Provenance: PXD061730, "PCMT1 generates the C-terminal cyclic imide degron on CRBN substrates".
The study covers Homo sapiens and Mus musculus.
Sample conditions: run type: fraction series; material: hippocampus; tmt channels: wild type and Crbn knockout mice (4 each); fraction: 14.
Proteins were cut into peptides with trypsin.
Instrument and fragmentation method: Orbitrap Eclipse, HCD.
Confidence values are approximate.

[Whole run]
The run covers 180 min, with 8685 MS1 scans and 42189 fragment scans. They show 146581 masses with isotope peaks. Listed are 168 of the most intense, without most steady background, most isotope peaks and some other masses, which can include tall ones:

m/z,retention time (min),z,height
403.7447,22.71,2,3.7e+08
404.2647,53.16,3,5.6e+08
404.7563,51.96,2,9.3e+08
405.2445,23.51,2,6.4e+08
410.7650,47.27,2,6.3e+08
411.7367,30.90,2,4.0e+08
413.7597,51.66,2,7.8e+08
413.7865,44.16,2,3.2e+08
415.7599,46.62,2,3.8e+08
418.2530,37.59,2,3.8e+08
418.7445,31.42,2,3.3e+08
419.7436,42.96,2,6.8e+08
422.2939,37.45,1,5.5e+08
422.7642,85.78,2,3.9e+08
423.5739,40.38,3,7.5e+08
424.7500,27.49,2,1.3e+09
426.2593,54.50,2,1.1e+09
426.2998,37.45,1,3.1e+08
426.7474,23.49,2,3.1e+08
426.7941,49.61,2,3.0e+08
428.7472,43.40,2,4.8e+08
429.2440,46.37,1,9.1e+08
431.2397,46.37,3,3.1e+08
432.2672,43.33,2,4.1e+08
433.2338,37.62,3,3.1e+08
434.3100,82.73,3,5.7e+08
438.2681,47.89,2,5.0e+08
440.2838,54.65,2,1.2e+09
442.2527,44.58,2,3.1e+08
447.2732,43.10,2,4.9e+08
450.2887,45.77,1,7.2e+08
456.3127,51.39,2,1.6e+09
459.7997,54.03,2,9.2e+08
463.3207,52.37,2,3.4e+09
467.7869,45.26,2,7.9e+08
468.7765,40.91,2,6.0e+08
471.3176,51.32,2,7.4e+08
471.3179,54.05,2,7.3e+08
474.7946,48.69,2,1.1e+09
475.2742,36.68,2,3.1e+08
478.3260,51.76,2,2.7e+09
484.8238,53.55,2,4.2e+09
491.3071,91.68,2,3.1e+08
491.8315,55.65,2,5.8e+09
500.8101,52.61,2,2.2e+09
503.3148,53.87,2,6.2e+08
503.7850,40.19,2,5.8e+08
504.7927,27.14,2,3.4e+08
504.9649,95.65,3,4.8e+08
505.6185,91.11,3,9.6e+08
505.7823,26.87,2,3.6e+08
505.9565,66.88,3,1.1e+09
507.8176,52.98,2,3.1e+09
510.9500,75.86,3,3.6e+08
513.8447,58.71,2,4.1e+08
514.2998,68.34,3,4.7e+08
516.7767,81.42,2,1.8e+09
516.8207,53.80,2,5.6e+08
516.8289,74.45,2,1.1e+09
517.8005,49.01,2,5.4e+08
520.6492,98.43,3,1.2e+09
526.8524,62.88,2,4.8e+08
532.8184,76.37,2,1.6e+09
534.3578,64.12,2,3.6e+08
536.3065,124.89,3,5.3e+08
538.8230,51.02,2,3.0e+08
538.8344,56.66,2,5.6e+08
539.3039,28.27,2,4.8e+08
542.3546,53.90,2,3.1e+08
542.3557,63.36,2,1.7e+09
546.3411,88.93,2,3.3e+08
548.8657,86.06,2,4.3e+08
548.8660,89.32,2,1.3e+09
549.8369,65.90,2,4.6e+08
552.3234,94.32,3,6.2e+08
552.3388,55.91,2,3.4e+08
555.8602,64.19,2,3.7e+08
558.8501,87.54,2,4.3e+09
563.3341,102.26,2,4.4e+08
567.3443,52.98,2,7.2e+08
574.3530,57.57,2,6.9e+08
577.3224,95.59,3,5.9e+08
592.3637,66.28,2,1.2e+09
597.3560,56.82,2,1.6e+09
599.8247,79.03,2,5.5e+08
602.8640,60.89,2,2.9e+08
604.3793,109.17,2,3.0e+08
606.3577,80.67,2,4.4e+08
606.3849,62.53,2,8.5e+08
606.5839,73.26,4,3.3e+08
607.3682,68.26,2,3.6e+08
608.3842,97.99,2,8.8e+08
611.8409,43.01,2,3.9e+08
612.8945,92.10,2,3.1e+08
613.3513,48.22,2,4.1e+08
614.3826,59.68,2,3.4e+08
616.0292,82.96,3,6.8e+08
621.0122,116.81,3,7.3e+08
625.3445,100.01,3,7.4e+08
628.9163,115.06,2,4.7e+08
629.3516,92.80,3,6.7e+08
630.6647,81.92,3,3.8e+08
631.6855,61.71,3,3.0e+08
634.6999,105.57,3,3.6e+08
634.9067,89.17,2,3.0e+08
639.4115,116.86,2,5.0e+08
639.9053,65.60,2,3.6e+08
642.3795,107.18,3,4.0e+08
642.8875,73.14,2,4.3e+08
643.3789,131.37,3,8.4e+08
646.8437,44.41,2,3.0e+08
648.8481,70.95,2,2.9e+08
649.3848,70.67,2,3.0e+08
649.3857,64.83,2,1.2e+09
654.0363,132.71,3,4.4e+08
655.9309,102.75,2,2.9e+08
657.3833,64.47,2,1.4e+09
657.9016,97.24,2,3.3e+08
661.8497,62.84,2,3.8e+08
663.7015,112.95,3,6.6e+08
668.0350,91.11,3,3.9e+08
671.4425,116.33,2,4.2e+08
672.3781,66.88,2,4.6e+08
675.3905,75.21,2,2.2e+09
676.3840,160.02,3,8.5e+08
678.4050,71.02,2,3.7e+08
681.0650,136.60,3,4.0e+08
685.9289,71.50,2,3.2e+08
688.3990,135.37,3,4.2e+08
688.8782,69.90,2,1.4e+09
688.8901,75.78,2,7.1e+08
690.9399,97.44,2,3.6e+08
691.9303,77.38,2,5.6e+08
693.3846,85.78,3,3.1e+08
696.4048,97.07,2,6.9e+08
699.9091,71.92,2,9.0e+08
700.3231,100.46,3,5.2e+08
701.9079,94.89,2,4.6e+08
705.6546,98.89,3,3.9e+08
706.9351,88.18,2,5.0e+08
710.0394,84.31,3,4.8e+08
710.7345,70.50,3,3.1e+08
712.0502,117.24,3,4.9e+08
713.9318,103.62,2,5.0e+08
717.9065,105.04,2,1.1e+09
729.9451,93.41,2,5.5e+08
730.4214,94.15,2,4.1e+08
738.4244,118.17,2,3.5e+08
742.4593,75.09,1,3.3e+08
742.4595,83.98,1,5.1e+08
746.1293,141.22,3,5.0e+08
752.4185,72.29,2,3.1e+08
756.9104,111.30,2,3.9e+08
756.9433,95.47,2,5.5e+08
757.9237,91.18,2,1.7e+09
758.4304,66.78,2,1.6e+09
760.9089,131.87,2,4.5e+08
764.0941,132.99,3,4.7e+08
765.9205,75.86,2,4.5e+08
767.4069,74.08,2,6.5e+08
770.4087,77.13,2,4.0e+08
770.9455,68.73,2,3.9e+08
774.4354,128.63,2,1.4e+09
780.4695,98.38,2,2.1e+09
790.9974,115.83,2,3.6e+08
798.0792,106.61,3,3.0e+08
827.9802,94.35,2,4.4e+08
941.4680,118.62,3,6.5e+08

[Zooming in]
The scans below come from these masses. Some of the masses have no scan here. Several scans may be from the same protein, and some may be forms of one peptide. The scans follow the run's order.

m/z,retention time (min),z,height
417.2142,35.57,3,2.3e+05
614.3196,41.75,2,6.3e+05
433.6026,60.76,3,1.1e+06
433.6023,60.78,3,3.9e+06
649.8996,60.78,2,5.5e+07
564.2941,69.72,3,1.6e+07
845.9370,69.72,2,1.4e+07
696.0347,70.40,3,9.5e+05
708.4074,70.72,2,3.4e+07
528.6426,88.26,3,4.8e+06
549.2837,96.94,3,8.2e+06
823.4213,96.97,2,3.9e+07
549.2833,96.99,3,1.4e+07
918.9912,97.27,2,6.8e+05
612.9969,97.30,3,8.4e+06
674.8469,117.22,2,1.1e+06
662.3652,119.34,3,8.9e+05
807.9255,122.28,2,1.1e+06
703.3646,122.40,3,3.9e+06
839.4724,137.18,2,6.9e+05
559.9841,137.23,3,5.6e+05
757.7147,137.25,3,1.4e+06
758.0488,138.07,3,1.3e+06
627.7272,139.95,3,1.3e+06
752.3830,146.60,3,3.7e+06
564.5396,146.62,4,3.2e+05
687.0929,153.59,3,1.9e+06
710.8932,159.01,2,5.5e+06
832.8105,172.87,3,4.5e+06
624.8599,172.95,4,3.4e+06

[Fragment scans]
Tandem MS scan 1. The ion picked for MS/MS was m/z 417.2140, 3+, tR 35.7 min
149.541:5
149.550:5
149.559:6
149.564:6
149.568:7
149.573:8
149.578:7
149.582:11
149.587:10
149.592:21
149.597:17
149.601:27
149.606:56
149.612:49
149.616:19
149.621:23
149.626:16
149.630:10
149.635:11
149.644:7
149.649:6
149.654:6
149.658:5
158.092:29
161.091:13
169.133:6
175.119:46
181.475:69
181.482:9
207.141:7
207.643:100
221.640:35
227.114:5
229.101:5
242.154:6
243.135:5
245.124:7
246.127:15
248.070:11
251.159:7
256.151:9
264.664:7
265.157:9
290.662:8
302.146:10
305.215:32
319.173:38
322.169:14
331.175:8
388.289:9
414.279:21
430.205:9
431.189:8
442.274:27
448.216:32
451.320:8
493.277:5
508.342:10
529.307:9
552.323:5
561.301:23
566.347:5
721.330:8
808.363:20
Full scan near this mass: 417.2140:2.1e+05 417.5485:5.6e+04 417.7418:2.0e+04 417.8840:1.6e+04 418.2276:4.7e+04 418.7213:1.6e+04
Peptide call: (tmtpro)-HSC(cam)LEGSR
Est. probability: 99%
Fragment ions: 158.092 y1-NH3, 175.119 y1, 221.640 b1²⁺, 245.124 y2-NH3, 256.151 b2-H2O²⁺, 265.157 b2²⁺, 302.146 y3-NH3, 305.215 tag ion, 319.173 y3, 414.279 a1, 430.205 y4-H2O, 431.189 y4-NH3, 442.274 b1, 448.216 y4, 529.307 b2, 561.301 y5, 721.330 y6, 808.363 y7

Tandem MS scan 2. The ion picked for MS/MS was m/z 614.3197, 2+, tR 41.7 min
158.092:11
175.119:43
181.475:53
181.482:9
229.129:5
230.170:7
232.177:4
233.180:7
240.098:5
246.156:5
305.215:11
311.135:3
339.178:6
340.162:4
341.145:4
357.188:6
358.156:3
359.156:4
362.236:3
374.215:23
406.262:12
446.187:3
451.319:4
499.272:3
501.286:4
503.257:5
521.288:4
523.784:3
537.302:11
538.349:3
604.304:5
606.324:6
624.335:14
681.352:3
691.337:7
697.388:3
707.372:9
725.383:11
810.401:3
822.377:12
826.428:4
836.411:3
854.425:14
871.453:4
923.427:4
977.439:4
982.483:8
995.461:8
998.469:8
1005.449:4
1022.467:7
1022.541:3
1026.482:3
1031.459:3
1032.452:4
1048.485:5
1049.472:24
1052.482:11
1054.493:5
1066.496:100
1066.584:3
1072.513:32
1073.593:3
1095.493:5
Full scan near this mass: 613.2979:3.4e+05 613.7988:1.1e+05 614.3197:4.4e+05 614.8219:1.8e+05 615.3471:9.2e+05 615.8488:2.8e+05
Peptide call: (tmtpro)-TMSTEQAR
Est. probability: 99%
Fragment ions: 158.092 y1-NH3, 175.119 y1, 229.129 y2-NH3, 246.156 y2, 305.215 tag ion, 341.145 int. TEQ-H2O, 357.188 y3-NH3, 359.156 int. TEQ, 374.215 y3, 406.262 b1, 446.187 int. STEQ, 503.257 y4, 537.302 b2, 604.304 y5, 606.324 b3-H2O, 624.335 b3, 691.337 y6, 697.388 a4, 707.372 b4-H2O, 725.383 b4, 822.377 y7, 826.428 a5, 836.411 b5-H2O, 854.425 b5, 982.483 b6

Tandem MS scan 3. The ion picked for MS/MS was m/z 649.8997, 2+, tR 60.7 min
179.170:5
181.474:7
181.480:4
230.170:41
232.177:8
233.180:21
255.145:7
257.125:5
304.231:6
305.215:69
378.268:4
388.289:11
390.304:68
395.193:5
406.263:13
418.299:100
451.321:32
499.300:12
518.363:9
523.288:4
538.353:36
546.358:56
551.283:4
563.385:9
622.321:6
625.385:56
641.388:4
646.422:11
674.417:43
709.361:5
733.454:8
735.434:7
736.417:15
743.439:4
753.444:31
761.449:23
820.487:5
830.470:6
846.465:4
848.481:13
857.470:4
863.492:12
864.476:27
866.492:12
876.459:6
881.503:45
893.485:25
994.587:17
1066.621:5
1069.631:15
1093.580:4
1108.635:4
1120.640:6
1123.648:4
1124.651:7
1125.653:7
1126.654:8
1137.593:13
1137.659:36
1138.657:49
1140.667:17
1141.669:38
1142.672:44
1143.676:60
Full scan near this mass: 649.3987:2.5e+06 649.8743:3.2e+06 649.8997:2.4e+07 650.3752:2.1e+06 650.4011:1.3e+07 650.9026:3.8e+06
Peptide call: (tmtpro)-LQGASSK(tmtpro)
Est. probability: 95%
Fragment ions: 257.125 int. QGA, 305.215 tag ion, 390.304 a1, 418.299 b1, 451.321 y1, 518.363 a2, 538.353 y2, 546.358 b2, 625.385 y3, 641.388 p-NH3²⁺, 646.422 a4, 674.417 b4, 733.454 a5, 735.434 y5-H2O, 736.417 y5-NH3, 743.439 b5-H2O, 753.444 y5, 761.449 b5, 820.487 a6, 830.470 b6-H2O, 848.481 b6, 863.492 y6-H2O, 864.476 y6-NH3, 881.503 y6

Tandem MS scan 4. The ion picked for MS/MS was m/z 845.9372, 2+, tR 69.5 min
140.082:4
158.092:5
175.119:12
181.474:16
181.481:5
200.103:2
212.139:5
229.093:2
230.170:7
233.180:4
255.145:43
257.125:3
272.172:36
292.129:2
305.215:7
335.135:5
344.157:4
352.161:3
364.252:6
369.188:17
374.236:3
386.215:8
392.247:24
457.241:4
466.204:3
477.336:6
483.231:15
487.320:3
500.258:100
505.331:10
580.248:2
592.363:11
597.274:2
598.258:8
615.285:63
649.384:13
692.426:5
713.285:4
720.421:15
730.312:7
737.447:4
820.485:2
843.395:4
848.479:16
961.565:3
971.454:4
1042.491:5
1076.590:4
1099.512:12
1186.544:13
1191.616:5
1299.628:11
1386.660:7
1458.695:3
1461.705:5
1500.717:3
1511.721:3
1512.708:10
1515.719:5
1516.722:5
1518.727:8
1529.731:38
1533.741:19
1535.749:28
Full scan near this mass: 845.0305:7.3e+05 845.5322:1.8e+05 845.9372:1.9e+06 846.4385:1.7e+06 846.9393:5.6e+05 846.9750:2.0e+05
Peptide call: (tmtpro)-SLSGAQIDDNNPR
Est. probability: 99%
Fragment ions: 158.092 y1-NH3, 175.119 y1, 200.103 int. AQ, 229.093 int. NN, 255.145 y2-NH3, 257.125 int. GAQ, 272.172 y2, 305.215 tag ion, 344.157 int. SGAQ, 364.252 a1, 369.188 y3-NH3, 386.215 y3, 392.247 b1, 477.336 a2, 483.231 y4-NH3, 487.320 b2-H2O, 500.258 y4, 505.331 b2, 592.363 b3, 597.274 y5-H2O, 598.258 y5-NH3, 615.285 y5, 649.384 b4, 692.426 a5, 713.285 y6-NH3, 720.421 b5, 730.312 y6, 820.485 a6, 843.395 y7, 848.479 b6, 961.565 b7, 971.454 y8, 1042.491 y9, 1076.590 b8, 1099.512 y10, 1186.544 y11, 1191.616 b9, 1299.628 y12

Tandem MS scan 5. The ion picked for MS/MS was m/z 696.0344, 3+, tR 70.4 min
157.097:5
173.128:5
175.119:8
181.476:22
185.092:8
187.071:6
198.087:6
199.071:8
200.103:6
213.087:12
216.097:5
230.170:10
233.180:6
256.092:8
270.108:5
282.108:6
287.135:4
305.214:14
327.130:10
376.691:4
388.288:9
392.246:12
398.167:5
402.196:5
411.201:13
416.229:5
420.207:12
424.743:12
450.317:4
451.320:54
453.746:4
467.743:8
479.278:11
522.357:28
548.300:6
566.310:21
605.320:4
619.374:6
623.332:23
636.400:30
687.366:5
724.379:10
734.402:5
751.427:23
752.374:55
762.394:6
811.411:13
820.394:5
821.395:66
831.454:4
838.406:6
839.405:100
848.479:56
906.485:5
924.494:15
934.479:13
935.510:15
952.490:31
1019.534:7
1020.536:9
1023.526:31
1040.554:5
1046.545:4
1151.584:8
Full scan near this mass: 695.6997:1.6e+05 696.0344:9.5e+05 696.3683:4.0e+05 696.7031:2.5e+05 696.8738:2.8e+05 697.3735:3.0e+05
Peptide call: (tmtpro)-SSSGESLAQSPDNAK(tmtpro)
Est. probability: 99%
Fragment ions: 157.097 int. SP-CO, 185.092 int. SP, 187.071 int. GE, 198.087 int. QS-H2O, 200.103 int. AQ, 213.087 int. PD, 216.097 int. QS, 287.135 int. AQS, 305.214 tag ion, 327.130 int. PDN, 392.246 b1, 398.167 int. PDNA, 416.229 y5-NH3²⁺, 424.743 y5²⁺, 451.320 y1, 479.278 b2, 522.357 y2, 548.300 b3-H2O, 566.310 b3, 605.320 b4-H2O, 619.374 y3-NH3, 623.332 b4, 636.400 y3, 724.379 a5, 734.402 y4-NH3, 751.427 y4, 752.374 b5, 811.411 a6, 821.395 b6-H2O, 831.454 y5-NH3, 839.405 b6, 848.479 y5, 924.494 a7, 934.479 b7-H2O, 935.510 y6, 952.490 b7, 1023.526 b8, 1046.545 y7-NH3, 1151.584 b9

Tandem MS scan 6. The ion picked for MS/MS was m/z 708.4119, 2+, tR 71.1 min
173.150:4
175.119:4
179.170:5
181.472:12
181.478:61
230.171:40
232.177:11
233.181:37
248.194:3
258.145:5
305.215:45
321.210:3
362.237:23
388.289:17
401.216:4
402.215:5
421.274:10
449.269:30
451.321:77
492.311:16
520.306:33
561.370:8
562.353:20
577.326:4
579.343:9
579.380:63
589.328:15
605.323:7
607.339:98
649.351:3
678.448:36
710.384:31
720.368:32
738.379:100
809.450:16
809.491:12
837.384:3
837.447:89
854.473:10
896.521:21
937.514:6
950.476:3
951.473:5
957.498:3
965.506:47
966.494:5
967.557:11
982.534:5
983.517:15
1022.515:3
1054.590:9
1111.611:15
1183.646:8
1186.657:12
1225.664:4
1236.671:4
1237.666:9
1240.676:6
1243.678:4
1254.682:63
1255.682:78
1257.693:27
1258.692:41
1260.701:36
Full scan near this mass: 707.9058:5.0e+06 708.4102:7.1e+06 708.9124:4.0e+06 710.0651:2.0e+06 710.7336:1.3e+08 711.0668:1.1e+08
Peptide call: (tmtpro)-GSASMVQK(tmtpro)
Est. probability: 99%
Fragment ions: 305.215 tag ion, 362.237 b1, 421.274 a2, 449.269 b2, 451.321 y1, 492.311 a3, 520.306 b3, 561.370 y2-H2O, 562.353 y2-NH3, 579.343 a4, 579.380 y2, 589.328 b4-H2O, 607.339 b4, 678.448 y3, 710.384 a5, 720.368 b5-H2O, 738.379 b5, 809.450 a6, 809.491 y4, 837.447 b6, 896.521 y5, 937.514 a7, 965.506 b7, 967.557 y6, 1054.590 y7

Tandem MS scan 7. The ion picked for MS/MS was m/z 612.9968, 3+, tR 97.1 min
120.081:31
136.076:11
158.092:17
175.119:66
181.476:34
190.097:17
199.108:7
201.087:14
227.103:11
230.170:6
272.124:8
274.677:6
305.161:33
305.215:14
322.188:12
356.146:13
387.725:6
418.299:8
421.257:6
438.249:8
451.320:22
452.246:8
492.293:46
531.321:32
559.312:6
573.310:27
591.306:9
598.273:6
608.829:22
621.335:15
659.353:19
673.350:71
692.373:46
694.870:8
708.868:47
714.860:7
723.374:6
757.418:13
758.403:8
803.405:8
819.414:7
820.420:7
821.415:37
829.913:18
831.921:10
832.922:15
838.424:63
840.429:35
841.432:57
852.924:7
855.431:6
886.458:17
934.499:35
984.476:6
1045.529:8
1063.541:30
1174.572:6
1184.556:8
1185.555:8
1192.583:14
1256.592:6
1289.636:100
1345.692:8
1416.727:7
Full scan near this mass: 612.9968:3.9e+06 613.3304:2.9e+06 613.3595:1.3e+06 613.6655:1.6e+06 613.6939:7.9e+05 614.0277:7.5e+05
Peptide call: (tmtpro)-SRPEELEAEAVFR
Est. probability: 99%
Fragment ions: 120.081 F immonium, 158.092 y1-NH3, 175.119 y1, 199.108 int. PE-CO, 201.087 int. EA, 227.103 int. PE, 272.124 int. AEA, 274.677 b2²⁺, 305.161 y2-NH3, 305.215 tag ion, 322.188 y2, 356.146 int. PEE, 387.725 b4²⁺, 421.257 y3, 452.246 b5²⁺, 492.293 y4, 531.321 b2-NH3, 573.310 b7²⁺, 598.273 int. PEELE, 608.829 b8²⁺, 621.335 y5, 673.350 b9²⁺, 692.373 y6, 708.868 b10²⁺, 714.860 y12-NH3²⁺, 723.374 y12²⁺, 757.418 b4-NH3, 758.403 b11²⁺, 803.405 y7-H2O, 821.415 y7, 886.458 b5-NH3, 934.499 y8, 1045.529 y9-H2O, 1063.541 y9, 1174.572 y10-H2O, 1192.583 y10, 1289.636 y11, 1345.692 b9, 1416.727 b10

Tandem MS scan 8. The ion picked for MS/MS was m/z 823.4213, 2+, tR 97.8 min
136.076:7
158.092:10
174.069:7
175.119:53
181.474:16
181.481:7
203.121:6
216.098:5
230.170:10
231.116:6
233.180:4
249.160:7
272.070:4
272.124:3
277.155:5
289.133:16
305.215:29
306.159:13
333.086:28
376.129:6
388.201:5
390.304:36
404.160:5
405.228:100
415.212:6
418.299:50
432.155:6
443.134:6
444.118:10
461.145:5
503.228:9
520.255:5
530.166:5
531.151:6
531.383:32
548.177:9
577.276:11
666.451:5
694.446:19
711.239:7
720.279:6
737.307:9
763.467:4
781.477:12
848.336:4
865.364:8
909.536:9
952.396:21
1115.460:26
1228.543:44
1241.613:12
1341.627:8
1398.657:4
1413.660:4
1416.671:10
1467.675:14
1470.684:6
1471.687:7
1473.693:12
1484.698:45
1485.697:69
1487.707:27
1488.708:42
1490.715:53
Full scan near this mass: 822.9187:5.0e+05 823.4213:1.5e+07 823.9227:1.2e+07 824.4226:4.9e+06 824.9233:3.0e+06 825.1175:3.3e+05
Peptide call: (tmtpro)-ILYSQC(cam)GDVMR
Est. probability: 99%
Fragment ions: 136.076 Y immonium, 158.092 y1-NH3, 175.119 y1, 203.121 int. VM-CO, 216.098 int. SQ, 231.116 int. VM, 249.160 int. LY-CO, 272.124 int. GDV, 277.155 int. LY, 289.133 y2-NH3, 305.215 tag ion, 306.159 y2, 333.086 int. C(cam)GD, 376.129 int. SQC(cam), 388.201 y3-NH3, 390.304 a1, 405.228 y3, 418.299 b1, 432.155 int. C(cam)GDV, 461.145 int. QC(cam)GD, 503.228 y4-NH3, 520.255 y4, 531.383 b2, 577.276 y5, 666.451 a3, 694.446 b3, 720.279 y6-NH3, 737.307 y6, 763.467 b4-H2O, 781.477 b4, 848.336 y7-NH3, 865.364 y7, 909.536 b5, 952.396 y8, 1115.460 y9, 1228.543 y10, 1241.613 b8

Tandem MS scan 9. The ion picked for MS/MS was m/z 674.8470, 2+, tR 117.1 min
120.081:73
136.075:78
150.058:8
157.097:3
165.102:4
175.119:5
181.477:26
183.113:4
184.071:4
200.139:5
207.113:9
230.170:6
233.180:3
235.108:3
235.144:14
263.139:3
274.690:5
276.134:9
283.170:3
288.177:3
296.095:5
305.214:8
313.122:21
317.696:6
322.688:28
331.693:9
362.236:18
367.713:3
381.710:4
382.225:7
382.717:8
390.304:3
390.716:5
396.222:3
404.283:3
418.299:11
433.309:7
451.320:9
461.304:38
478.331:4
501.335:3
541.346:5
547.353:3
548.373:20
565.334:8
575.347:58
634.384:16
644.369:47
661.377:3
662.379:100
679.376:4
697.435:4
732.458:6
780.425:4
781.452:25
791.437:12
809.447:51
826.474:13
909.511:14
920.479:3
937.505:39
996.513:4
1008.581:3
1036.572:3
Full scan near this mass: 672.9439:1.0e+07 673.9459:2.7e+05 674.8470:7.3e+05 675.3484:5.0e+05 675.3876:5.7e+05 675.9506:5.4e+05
Peptide call: (tmtpro)-GVNSFQVYM
Est. probability: 99%
Fragment ions: 120.081 F immonium, 136.075 Y immonium, 150.058 y1, 207.113 int. SF-CO, 235.108 int. SF, 235.144 int. VY-CO, 263.139 int. VY, 276.134 int. FQ, 305.214 tag ion, 313.122 y2, 362.236 b1, 433.309 a2, 461.304 b2, 547.353 a3, 575.347 b3, 634.384 a4, 644.369 b4-H2O, 662.379 b4, 781.452 a5, 791.437 b5-H2O, 809.447 b5, 909.511 a6, 920.479 b6-NH3, 937.505 b6, 1008.581 a7, 1036.572 b7

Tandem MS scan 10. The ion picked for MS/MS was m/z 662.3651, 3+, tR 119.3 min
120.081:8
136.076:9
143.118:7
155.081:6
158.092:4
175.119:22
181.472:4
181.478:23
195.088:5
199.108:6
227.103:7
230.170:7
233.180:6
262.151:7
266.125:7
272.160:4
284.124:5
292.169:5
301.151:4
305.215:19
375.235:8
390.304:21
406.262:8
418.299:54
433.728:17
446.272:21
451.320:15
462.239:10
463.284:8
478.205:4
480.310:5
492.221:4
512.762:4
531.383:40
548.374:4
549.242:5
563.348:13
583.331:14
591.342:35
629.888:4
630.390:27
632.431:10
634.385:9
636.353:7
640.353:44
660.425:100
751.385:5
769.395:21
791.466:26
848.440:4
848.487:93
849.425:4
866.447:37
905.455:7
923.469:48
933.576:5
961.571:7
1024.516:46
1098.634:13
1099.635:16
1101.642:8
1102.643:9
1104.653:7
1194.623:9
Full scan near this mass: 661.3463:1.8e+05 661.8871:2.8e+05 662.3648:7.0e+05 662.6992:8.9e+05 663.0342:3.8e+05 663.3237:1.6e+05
Peptide call: (tmtpro)-ILEMGITGPEGHALSR
Est. probability: 99%
Fragment ions: 155.081 int. GP, 158.092 y1-NH3, 175.119 y1, 195.088 int. GH, 199.108 int. PE-CO, 227.103 int. PE, 262.151 y2, 266.125 int. GHA, 272.160 int. GIT, 284.124 int. GPE, 292.169 y5²⁺, 305.215 tag ion, 375.235 y3, 390.304 a1, 418.299 b1, 433.728 y8²⁺, 446.272 y4, 462.239 y9²⁺, 492.221 int. PEGHA, 512.762 y10²⁺, 531.383 b2, 583.331 y5, 632.431 a3, 640.353 y6, 660.425 b3, 751.385 y7-H2O, 769.395 y7, 791.466 b4, 848.440 y8-H2O, 848.487 b5, 849.425 y8-NH3, 866.447 y8, 905.455 y9-H2O, 923.469 y9, 933.576 a6, 961.571 b6, 1024.516 y10, 1194.623 y12

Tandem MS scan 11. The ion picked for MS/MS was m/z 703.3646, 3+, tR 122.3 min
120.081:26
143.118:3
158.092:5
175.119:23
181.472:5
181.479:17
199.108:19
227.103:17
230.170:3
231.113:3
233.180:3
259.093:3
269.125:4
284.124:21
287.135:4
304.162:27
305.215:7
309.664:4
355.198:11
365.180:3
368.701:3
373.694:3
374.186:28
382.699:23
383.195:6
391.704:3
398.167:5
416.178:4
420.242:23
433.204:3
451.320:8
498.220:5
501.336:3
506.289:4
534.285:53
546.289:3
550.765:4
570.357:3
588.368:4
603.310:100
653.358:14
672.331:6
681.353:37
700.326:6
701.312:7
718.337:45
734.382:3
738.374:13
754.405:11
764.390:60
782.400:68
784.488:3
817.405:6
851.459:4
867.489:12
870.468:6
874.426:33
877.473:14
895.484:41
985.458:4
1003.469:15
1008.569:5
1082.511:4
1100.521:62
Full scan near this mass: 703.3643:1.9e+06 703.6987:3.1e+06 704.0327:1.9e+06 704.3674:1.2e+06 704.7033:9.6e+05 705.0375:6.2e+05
Peptide call: (tmtpro)-DNFTLIPEGVN(deam)GIEER
Est. probability: 99%
Fragment ions: 120.081 F immonium, 158.092 y1-NH3, 175.119 y1, 199.108 int. PE-CO, 227.103 int. PE, 259.093 int. EE, 284.124 int. PEG, 287.135 y2-NH3, 304.162 y2, 305.215 tag ion, 383.195 int. PEGV, 416.178 y3-NH3, 420.242 b1, 433.204 y3, 498.220 int. PEGVN(deam), 506.289 a2, 534.285 b2, 546.289 y4, 550.765 y10²⁺, 603.310 y5, 653.358 a3, 681.353 b3, 700.326 y6-H2O, 701.312 y6-NH3, 718.337 y6, 754.405 a4, 764.390 b4-H2O, 782.400 b4, 817.405 y7, 867.489 a5, 874.426 y8, 877.473 b5-H2O, 895.484 b5, 985.458 y9-H2O, 1003.469 y9, 1008.569 b6, 1082.511 y10-H2O, 1100.521 y10

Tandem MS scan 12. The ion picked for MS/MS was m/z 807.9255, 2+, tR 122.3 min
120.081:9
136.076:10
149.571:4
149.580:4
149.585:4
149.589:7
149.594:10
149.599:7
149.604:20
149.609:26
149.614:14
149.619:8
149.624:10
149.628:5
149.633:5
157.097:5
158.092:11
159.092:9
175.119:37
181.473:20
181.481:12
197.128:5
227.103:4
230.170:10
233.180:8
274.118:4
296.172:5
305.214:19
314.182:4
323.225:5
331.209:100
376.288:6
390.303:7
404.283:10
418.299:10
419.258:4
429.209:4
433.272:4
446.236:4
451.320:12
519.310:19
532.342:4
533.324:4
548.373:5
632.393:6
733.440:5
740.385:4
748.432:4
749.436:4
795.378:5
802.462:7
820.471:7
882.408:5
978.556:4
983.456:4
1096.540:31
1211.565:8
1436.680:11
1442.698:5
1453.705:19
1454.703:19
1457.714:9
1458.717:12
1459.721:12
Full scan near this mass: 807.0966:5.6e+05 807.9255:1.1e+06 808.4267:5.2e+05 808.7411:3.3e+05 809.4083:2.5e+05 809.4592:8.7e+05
Peptide call: (tmtpro)-VDITSWYDGVR
Est. probability: 99%
Fragment ions: 136.076 Y immonium, 157.097 int. GV, 158.092 y1-NH3, 159.092 W immonium, 175.119 y1, 274.118 int. SW, 305.214 tag ion, 314.182 y3-NH3, 331.209 y3, 376.288 a1, 404.283 b1, 429.209 y4-NH3, 446.236 y4, 519.310 b2, 632.393 b3, 733.440 b4, 795.378 y6, 802.462 b5-H2O, 820.471 b5, 882.408 y7, 983.456 y8, 1096.540 y9, 1211.565 y10

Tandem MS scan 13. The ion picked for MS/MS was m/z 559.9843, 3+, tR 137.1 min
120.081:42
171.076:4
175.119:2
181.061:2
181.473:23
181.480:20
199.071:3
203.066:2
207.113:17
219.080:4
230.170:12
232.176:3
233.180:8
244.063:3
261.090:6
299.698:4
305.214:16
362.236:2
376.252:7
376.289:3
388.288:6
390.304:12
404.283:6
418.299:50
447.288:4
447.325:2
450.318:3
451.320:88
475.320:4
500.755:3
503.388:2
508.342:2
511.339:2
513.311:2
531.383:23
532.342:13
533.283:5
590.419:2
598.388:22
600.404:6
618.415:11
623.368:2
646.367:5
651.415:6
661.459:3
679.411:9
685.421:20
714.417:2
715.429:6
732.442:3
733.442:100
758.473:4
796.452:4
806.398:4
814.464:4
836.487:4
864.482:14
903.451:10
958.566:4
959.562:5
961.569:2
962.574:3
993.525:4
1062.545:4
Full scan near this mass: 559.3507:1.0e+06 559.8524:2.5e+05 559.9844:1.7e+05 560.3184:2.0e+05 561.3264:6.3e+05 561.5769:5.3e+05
Peptide call: (tmtpro)-LLSDMESFK(tmtpro)
Est. probability: 99%
Fragment ions: 120.081 F immonium, 203.066 int. SD, 261.090 int. ME, 299.698 y2²⁺, 305.214 tag ion, 390.304 a1, 418.299 b1, 451.320 y1, 503.388 a2, 531.383 b2, 590.419 a3, 598.388 y2, 600.404 b3-H2O, 618.415 b3, 685.421 y3, 715.429 b4-H2O, 733.442 b4, 796.452 y4-H2O, 814.464 y4, 836.487 a5, 864.482 b5, 993.525 b6, 1062.545 b7-H2O

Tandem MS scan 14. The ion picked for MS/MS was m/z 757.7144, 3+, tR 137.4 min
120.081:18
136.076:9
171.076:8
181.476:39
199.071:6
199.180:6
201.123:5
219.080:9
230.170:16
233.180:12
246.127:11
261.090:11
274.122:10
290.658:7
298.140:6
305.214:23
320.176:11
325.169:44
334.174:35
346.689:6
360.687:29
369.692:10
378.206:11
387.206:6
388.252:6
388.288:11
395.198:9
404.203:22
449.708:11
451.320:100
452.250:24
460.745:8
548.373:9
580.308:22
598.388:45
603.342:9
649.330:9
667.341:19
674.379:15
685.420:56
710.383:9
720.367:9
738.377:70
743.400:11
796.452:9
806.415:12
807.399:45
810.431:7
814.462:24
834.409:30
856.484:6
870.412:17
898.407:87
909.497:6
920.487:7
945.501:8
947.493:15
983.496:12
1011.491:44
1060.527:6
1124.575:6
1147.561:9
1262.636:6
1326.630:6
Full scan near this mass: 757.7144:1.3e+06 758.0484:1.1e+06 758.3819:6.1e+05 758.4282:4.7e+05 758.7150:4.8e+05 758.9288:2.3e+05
Compared with scan 13, the neutral mass is about 593.19 Da heavier. The two peak together, so the shorter may have broken off the longer in the ion source. Recurring here: that scan's y1, y2, y3 and y4. Shifted by that mass: that scan's b1 to 1011.491 (b6 here), b2 to 1124.575 (b7 here), b4 to 1326.630 (b9 here).
Peptide call: (tmtpro)-M(ox)QSAC(cam)LLSDMESFK(tmtpro)
Est. probability: 99%
Fragment ions: 120.081 F immonium, 201.123 int. LS, 246.127 int. C(cam)L-CO, 261.090 int. ME, 274.122 int. C(cam)L, 305.214 tag ion, 387.206 int. C(cam)LL, 451.320 y1, 452.250 b1, 580.308 b2, 598.388 y2, 603.342 b3-CH4SO, 649.330 b3-H2O, 667.341 b3, 674.379 b4-CH4SO, 685.420 y3, 710.383 a4, 720.367 b4-H2O, 738.377 b4, 796.452 y4-H2O, 814.462 y4, 834.409 b5-CH4SO, 870.412 a5, 898.407 b5, 945.501 y5, 947.493 b6-CH4SO, 983.496 a6, 1011.491 b6, 1060.527 y6, 1124.575 b7, 1147.561 y7, 1262.636 b9-CH4SO, 1326.630 b9

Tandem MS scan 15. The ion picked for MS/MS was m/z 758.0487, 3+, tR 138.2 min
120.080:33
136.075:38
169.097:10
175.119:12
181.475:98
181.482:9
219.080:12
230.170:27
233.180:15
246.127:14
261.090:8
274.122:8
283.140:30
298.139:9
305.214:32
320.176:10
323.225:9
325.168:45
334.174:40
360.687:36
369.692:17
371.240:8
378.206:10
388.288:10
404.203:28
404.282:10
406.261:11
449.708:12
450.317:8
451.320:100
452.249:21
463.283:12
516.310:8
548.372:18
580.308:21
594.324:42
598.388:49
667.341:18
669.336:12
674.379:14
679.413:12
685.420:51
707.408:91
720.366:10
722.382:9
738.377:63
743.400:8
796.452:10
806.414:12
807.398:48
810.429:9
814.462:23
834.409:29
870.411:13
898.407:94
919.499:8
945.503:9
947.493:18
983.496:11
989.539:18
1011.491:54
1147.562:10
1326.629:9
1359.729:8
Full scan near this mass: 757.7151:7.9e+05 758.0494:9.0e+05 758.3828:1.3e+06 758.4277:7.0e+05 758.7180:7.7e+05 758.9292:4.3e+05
Peptide call: (tmtpro)-M(ox)QSAC(cam)LLSDMESFK(tmtpro) as its M+1 isotope
Est. probability: 99%
Fragment ions: 120.080 F immonium, 305.214 tag ion, 451.320 y1, 452.249 b1, 516.310 b2-CH4SO, 580.308 b2, 598.388 y2, 667.341 b3, 674.379 b4-CH4SO, 685.420 y3, 720.366 b4-H2O, 738.377 b4, 796.452 y4-H2O, 814.462 y4, 834.409 b5-CH4SO, 870.411 a5, 898.407 b5, 945.503 y5, 947.493 b6-CH4SO, 983.496 a6, 1011.491 b6, 1147.562 y7, 1326.629 b9

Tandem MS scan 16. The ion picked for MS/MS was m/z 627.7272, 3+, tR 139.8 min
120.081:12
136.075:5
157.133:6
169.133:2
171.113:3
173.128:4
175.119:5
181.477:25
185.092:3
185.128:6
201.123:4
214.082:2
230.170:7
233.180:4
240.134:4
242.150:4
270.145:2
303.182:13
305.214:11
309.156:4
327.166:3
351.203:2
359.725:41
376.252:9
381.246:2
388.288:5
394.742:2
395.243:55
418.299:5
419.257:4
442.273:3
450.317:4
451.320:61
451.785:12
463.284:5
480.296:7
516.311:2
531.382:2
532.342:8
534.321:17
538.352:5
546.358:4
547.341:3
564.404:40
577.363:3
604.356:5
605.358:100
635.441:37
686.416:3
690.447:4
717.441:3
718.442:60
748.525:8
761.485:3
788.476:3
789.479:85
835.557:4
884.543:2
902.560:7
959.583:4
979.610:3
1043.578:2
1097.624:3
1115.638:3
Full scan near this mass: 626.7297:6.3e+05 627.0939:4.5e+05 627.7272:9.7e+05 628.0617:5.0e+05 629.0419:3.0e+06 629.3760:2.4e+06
Peptide call: (tmtpro)-ASAALALGSSLALK(tmtpro)
Est. probability: 99%
Fragment ions: 157.133 int. AL-CO, 171.113 int. LG, 173.128 int. SL-CO, 185.128 int. AL, 201.123 int. SL, 242.150 int. ALG, 305.214 tag ion, 376.252 b1, 451.320 y1, 463.284 b2, 516.311 b3-H2O, 534.321 b3, 564.404 y2, 577.363 a4, 605.358 b4, 635.441 y3, 690.447 a5, 718.442 b5, 748.525 y4, 761.485 a6, 789.479 b6, 835.557 y5, 902.560 b7, 959.583 b8, 979.610 y7, 1115.638 b10-H2O

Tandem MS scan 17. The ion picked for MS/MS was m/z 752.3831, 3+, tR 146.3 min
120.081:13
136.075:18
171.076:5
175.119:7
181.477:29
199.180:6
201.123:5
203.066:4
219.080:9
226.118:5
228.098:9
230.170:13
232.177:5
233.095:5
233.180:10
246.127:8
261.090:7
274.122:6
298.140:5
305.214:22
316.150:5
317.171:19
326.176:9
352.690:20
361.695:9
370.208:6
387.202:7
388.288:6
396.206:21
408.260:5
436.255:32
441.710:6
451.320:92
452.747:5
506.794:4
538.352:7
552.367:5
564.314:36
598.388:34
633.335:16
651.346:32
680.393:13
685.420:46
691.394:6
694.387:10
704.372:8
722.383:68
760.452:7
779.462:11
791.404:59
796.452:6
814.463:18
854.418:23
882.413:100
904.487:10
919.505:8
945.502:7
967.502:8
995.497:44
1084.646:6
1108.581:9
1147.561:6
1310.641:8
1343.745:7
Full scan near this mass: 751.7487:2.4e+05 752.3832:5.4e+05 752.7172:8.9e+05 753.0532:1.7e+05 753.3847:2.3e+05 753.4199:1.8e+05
Relative to scan 14, the neutral mass is about 15.99 Da lighter. The peaks in common include scan 14's y1, y2, y3, y4, y5 and y7. Shifted by that mass: that scan's b1 to 436.255, b2 to 564.314, b3 to 651.346, b4 to 722.383, b5 to 882.413.
Peptide call: (tmtpro)-MQSAC(cam)LLSDMESFK(tmtpro)
Est. probability: 99%
Fragment ions: 120.081 F immonium, 201.123 int. LS, 203.066 int. SD, 233.095 int. ME-CO, 246.127 int. C(cam)L-CO, 261.090 int. ME, 274.122 int. C(cam)L, 298.140 int. LSD-H2O, 305.214 tag ion, 316.150 int. LSD, 408.260 a1, 436.255 b1, 451.320 y1, 564.314 b2, 598.388 y2, 633.335 b3-H2O, 651.346 b3, 685.420 y3, 694.387 a4, 704.372 b4-H2O, 722.383 b4, 796.452 y4-H2O, 814.463 y4, 854.418 a5, 882.413 b5, 945.502 y5, 967.502 a6, 995.497 b6, 1108.581 b7, 1147.561 y7, 1310.641 b9

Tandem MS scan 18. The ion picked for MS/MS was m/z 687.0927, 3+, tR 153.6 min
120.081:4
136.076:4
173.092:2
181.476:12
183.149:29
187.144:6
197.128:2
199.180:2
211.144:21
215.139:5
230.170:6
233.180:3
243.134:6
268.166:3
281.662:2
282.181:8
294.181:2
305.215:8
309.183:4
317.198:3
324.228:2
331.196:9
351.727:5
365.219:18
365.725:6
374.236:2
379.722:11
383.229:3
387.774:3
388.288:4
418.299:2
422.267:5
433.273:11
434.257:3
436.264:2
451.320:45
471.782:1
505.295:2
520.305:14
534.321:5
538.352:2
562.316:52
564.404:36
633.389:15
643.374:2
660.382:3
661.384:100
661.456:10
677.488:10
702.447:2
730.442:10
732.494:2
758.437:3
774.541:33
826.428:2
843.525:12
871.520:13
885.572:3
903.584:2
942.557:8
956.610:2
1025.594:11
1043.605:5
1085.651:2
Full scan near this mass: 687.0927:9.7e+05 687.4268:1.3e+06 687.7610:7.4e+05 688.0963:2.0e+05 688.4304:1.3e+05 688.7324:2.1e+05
Peptide call: (tmtpro)-QEVPLATLEPLLK(tmtpro)
Est. probability: 99%
Fragment ions: 173.092 int. AT, 183.149 int. PL-CO, 187.144 int. TL-CO, 197.128 int. VP, 211.144 int. PL, 215.139 int. TL, 243.134 int. LE, 282.181 int. PLA, 305.215 tag ion, 324.228 int. PLL, 383.229 int. PLAT, 387.774 y4²⁺, 433.273 b1, 451.320 y1, 534.321 a2, 562.316 b2, 564.404 y2, 633.389 a3, 643.374 b3-H2O, 661.384 b3, 677.488 y3, 730.442 a4, 758.437 b4, 774.541 y4, 843.525 a5, 871.520 b5, 885.572 y5-H2O, 903.584 y5, 942.557 b6, 1025.594 b7-H2O, 1043.605 b7

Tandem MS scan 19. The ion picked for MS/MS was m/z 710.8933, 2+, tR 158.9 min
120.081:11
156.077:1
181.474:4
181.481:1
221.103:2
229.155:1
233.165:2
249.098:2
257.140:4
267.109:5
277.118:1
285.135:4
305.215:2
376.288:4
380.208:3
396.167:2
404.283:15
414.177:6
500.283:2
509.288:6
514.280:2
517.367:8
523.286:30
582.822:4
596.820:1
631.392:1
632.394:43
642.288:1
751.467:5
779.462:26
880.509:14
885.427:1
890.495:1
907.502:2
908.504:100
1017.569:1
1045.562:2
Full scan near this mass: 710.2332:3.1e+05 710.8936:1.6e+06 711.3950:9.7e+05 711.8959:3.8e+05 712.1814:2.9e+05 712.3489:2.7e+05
Peptide call: (tmtpro)-VLDFEHFLP
Est. probability: 99%
Fragment ions: 120.081 F immonium, 229.155 y2, 249.098 int. EH-H2O, 257.140 int. HF-CO, 267.109 int. EH, 277.118 int. FE, 285.135 int. HF, 305.215 tag ion, 376.288 a1, 396.167 int. FEH-H2O, 404.283 b1, 414.177 int. FEH, 514.280 b6-H2O²⁺, 517.367 b2, 523.286 b6²⁺, 596.820 b7²⁺, 632.394 b3, 751.467 a4, 779.462 b4, 880.509 a5, 890.495 b5-H2O, 908.504 b5, 1017.569 a6, 1045.562 b6

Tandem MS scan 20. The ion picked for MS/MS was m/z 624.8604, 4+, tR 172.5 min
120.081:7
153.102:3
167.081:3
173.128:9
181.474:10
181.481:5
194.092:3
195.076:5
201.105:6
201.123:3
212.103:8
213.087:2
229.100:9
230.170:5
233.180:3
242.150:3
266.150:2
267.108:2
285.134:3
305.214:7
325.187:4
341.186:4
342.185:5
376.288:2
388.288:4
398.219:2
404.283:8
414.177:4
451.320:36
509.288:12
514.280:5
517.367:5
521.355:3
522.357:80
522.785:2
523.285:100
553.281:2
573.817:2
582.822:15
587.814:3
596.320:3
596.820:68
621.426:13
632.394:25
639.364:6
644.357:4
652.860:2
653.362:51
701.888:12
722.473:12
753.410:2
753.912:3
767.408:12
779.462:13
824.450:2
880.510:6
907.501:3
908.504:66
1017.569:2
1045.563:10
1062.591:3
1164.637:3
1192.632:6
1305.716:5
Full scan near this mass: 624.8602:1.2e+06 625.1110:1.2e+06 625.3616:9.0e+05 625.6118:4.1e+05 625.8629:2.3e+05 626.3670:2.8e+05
Compared with scan 19, this peptide measures about 1075.64 Da heavier. Recurring here: scan 19's b1, b2, b3, b4, b5, b6, b6²⁺ and b7²⁺.
Peptide call: (tmtpro)-VLDFEHFLPMLQTVAK(tmtpro)
Est. probability: 99%
Fragment ions: 120.081 F immonium, 173.128 int. TV-CO, 201.105 int. PM-CO, 201.123 int. TV, 229.100 int. PM, 242.150 int. LQ, 267.108 int. EH, 285.134 int. HF, 305.214 tag ion, 342.185 int. LPM, 376.288 a1, 398.219 int. HFL, 404.283 b1, 414.177 int. FEH, 451.320 y1, 514.280 b6-H2O²⁺, 517.367 b2, 522.357 y2, 523.285 b6²⁺, 587.814 b7-H2O²⁺, 596.820 b7²⁺, 621.426 y3, 632.394 b3, 644.357 b8-H2O²⁺, 653.362 b8²⁺, 701.888 b9²⁺, 722.473 y4, 767.408 b10²⁺, 779.462 b4, 880.510 a5, 908.504 b5, 1017.569 a6, 1045.563 b6, 1164.637 a7, 1192.632 b7, 1305.716 b8

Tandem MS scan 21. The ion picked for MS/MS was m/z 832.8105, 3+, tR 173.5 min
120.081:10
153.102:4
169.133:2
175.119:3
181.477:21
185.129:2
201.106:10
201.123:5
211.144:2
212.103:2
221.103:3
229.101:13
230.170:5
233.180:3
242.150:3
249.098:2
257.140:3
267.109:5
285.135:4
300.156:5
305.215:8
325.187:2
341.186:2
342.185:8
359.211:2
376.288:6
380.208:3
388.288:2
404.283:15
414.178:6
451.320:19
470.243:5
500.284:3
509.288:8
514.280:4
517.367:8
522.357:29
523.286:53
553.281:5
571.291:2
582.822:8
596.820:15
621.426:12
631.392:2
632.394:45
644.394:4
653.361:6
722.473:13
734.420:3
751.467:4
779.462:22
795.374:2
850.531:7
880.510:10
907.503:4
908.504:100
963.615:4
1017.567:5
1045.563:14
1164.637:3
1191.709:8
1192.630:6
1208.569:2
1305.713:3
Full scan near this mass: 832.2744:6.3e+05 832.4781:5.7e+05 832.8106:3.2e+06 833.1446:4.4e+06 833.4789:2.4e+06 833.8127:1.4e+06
The same neutral mass as scan 20, in a different charge state. Recurring here: scan 20's b7, b7²⁺, b8, b8²⁺, y1, y2, y3 and y4.
Peptide call: (tmtpro)-VLDFEHFLPMLQTVAK(tmtpro)
Est. probability: 99%
Fragment ions: 120.081 F immonium, 201.106 int. PM-CO, 201.123 int. TV, 211.144 int. LP, 229.101 int. PM, 242.150 int. LQ, 249.098 int. EH-H2O, 257.140 int. HF-CO, 267.109 int. EH, 285.135 int. HF, 305.215 tag ion, 342.185 int. LPM, 376.288 a1, 404.283 b1, 414.178 int. FEH, 451.320 y1, 470.243 int. PMLQ, 514.280 b6-H2O²⁺, 517.367 b2, 522.357 y2, 523.286 b6²⁺, 571.291 int. PMLQT, 596.820 b7²⁺, 621.426 y3, 632.394 b3, 653.361 b8²⁺, 722.473 y4, 751.467 a4, 779.462 b4, 850.531 y5, 880.510 a5, 908.504 b5, 963.615 y6, 1017.567 a6, 1045.563 b6, 1164.637 a7, 1191.709 y8, 1192.630 b7, 1305.713 b8

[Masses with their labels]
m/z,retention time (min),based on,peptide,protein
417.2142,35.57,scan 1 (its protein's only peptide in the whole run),(tmtpro)-HSC(cam)LEGSR,Nr2c2ap (rests on one peptide)
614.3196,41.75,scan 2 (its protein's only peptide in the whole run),(tmtpro)-TMSTEQAR,Taf1 (rests on one peptide)
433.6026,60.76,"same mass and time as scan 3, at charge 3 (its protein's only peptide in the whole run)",(tmtpro)-LQGASSK(tmtpro),DIS3L (rests on one peptide)
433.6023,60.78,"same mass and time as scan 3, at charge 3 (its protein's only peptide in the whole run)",(tmtpro)-LQGASSK(tmtpro),DIS3L (rests on one peptide)
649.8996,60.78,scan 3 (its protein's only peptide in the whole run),(tmtpro)-LQGASSK(tmtpro),DIS3L (rests on one peptide)
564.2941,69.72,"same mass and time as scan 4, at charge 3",(tmtpro)-SLSGAQIDDNNPR,Crmp1
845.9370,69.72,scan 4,(tmtpro)-SLSGAQIDDNNPR,Crmp1
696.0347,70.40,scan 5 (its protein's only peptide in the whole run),(tmtpro)-SSSGESLAQSPDNAK(tmtpro),Ccser2 (rests on one peptide)
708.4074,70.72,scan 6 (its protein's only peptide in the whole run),(tmtpro)-GSASMVQK(tmtpro),Czib (rests on one peptide)
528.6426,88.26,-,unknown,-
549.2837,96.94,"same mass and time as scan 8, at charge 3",(tmtpro)-ILYSQC(cam)GDVMR,Myl6 (or a close relative)
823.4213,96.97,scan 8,(tmtpro)-ILYSQC(cam)GDVMR,Myl6 (or a close relative)
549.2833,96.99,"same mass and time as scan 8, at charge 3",(tmtpro)-ILYSQC(cam)GDVMR,Myl6 (or a close relative)
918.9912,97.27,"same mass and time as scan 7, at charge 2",(tmtpro)-SRPEELEAEAVFR,Crmp1 (or a close relative)
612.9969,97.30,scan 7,(tmtpro)-SRPEELEAEAVFR,Crmp1 (or a close relative)
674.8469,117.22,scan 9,(tmtpro)-GVNSFQVYM,Crmp1
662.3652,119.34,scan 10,(tmtpro)-ILEMGITGPEGHALSR,Crmp1
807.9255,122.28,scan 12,(tmtpro)-VDITSWYDGVR,Crmp1
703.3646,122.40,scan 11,(tmtpro)-DNFTLIPEGVN(deam)GIEER,Crmp1 (or a close relative)
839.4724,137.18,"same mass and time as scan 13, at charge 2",(tmtpro)-LLSDMESFK(tmtpro),Rab3gap1
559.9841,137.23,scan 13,(tmtpro)-LLSDMESFK(tmtpro),Rab3gap1
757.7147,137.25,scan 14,(tmtpro)-M(ox)QSAC(cam)LLSDMESFK(tmtpro),Rab3gap1
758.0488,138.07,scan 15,(tmtpro)-M(ox)QSAC(cam)LLSDMESFK(tmtpro) as its M+1 isotope,Rab3gap1
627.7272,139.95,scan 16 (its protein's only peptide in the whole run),(tmtpro)-ASAALALGSSLALK(tmtpro),Sv2a (rests on one peptide)
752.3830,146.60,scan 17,(tmtpro)-MQSAC(cam)LLSDMESFK(tmtpro),Rab3gap1
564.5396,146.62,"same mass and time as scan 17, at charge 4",(tmtpro)-MQSAC(cam)LLSDMESFK(tmtpro),Rab3gap1
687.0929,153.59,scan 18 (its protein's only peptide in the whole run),(tmtpro)-QEVPLATLEPLLK(tmtpro),Serpini1 (rests on one peptide)
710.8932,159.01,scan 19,(tmtpro)-VLDFEHFLP,Myl6
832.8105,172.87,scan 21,(tmtpro)-VLDFEHFLPMLQTVAK(tmtpro),Myl6
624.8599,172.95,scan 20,(tmtpro)-VLDFEHFLPMLQTVAK(tmtpro),Myl6

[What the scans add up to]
- Scans 4, 7, 9, 10, 11 and 12: 6 peptides of Dihydropyrimidinase-related protein 1 (Crmp1, P97427). These scans cover residues 139-149, 160-168, 212-238, 346-361 and 540-552 of its 572 residues. 2 of the peptides could also come from a close relative.
- Scans 8, 19, 20 and 21: 3 peptides of Myosin light polypeptide 6 (Myl6, Q60605). These scans cover residues 27-37 and 64-79 of its 151 residues. 1 of the peptides could also come from a close relative.
- Scans 13, 14, 15 and 17: 2 peptides of Rab3 GTPase-activating protein catalytic subunit (Rab3gap1, Q80UJ7). These scans cover residues 674-687 of its 981 residues.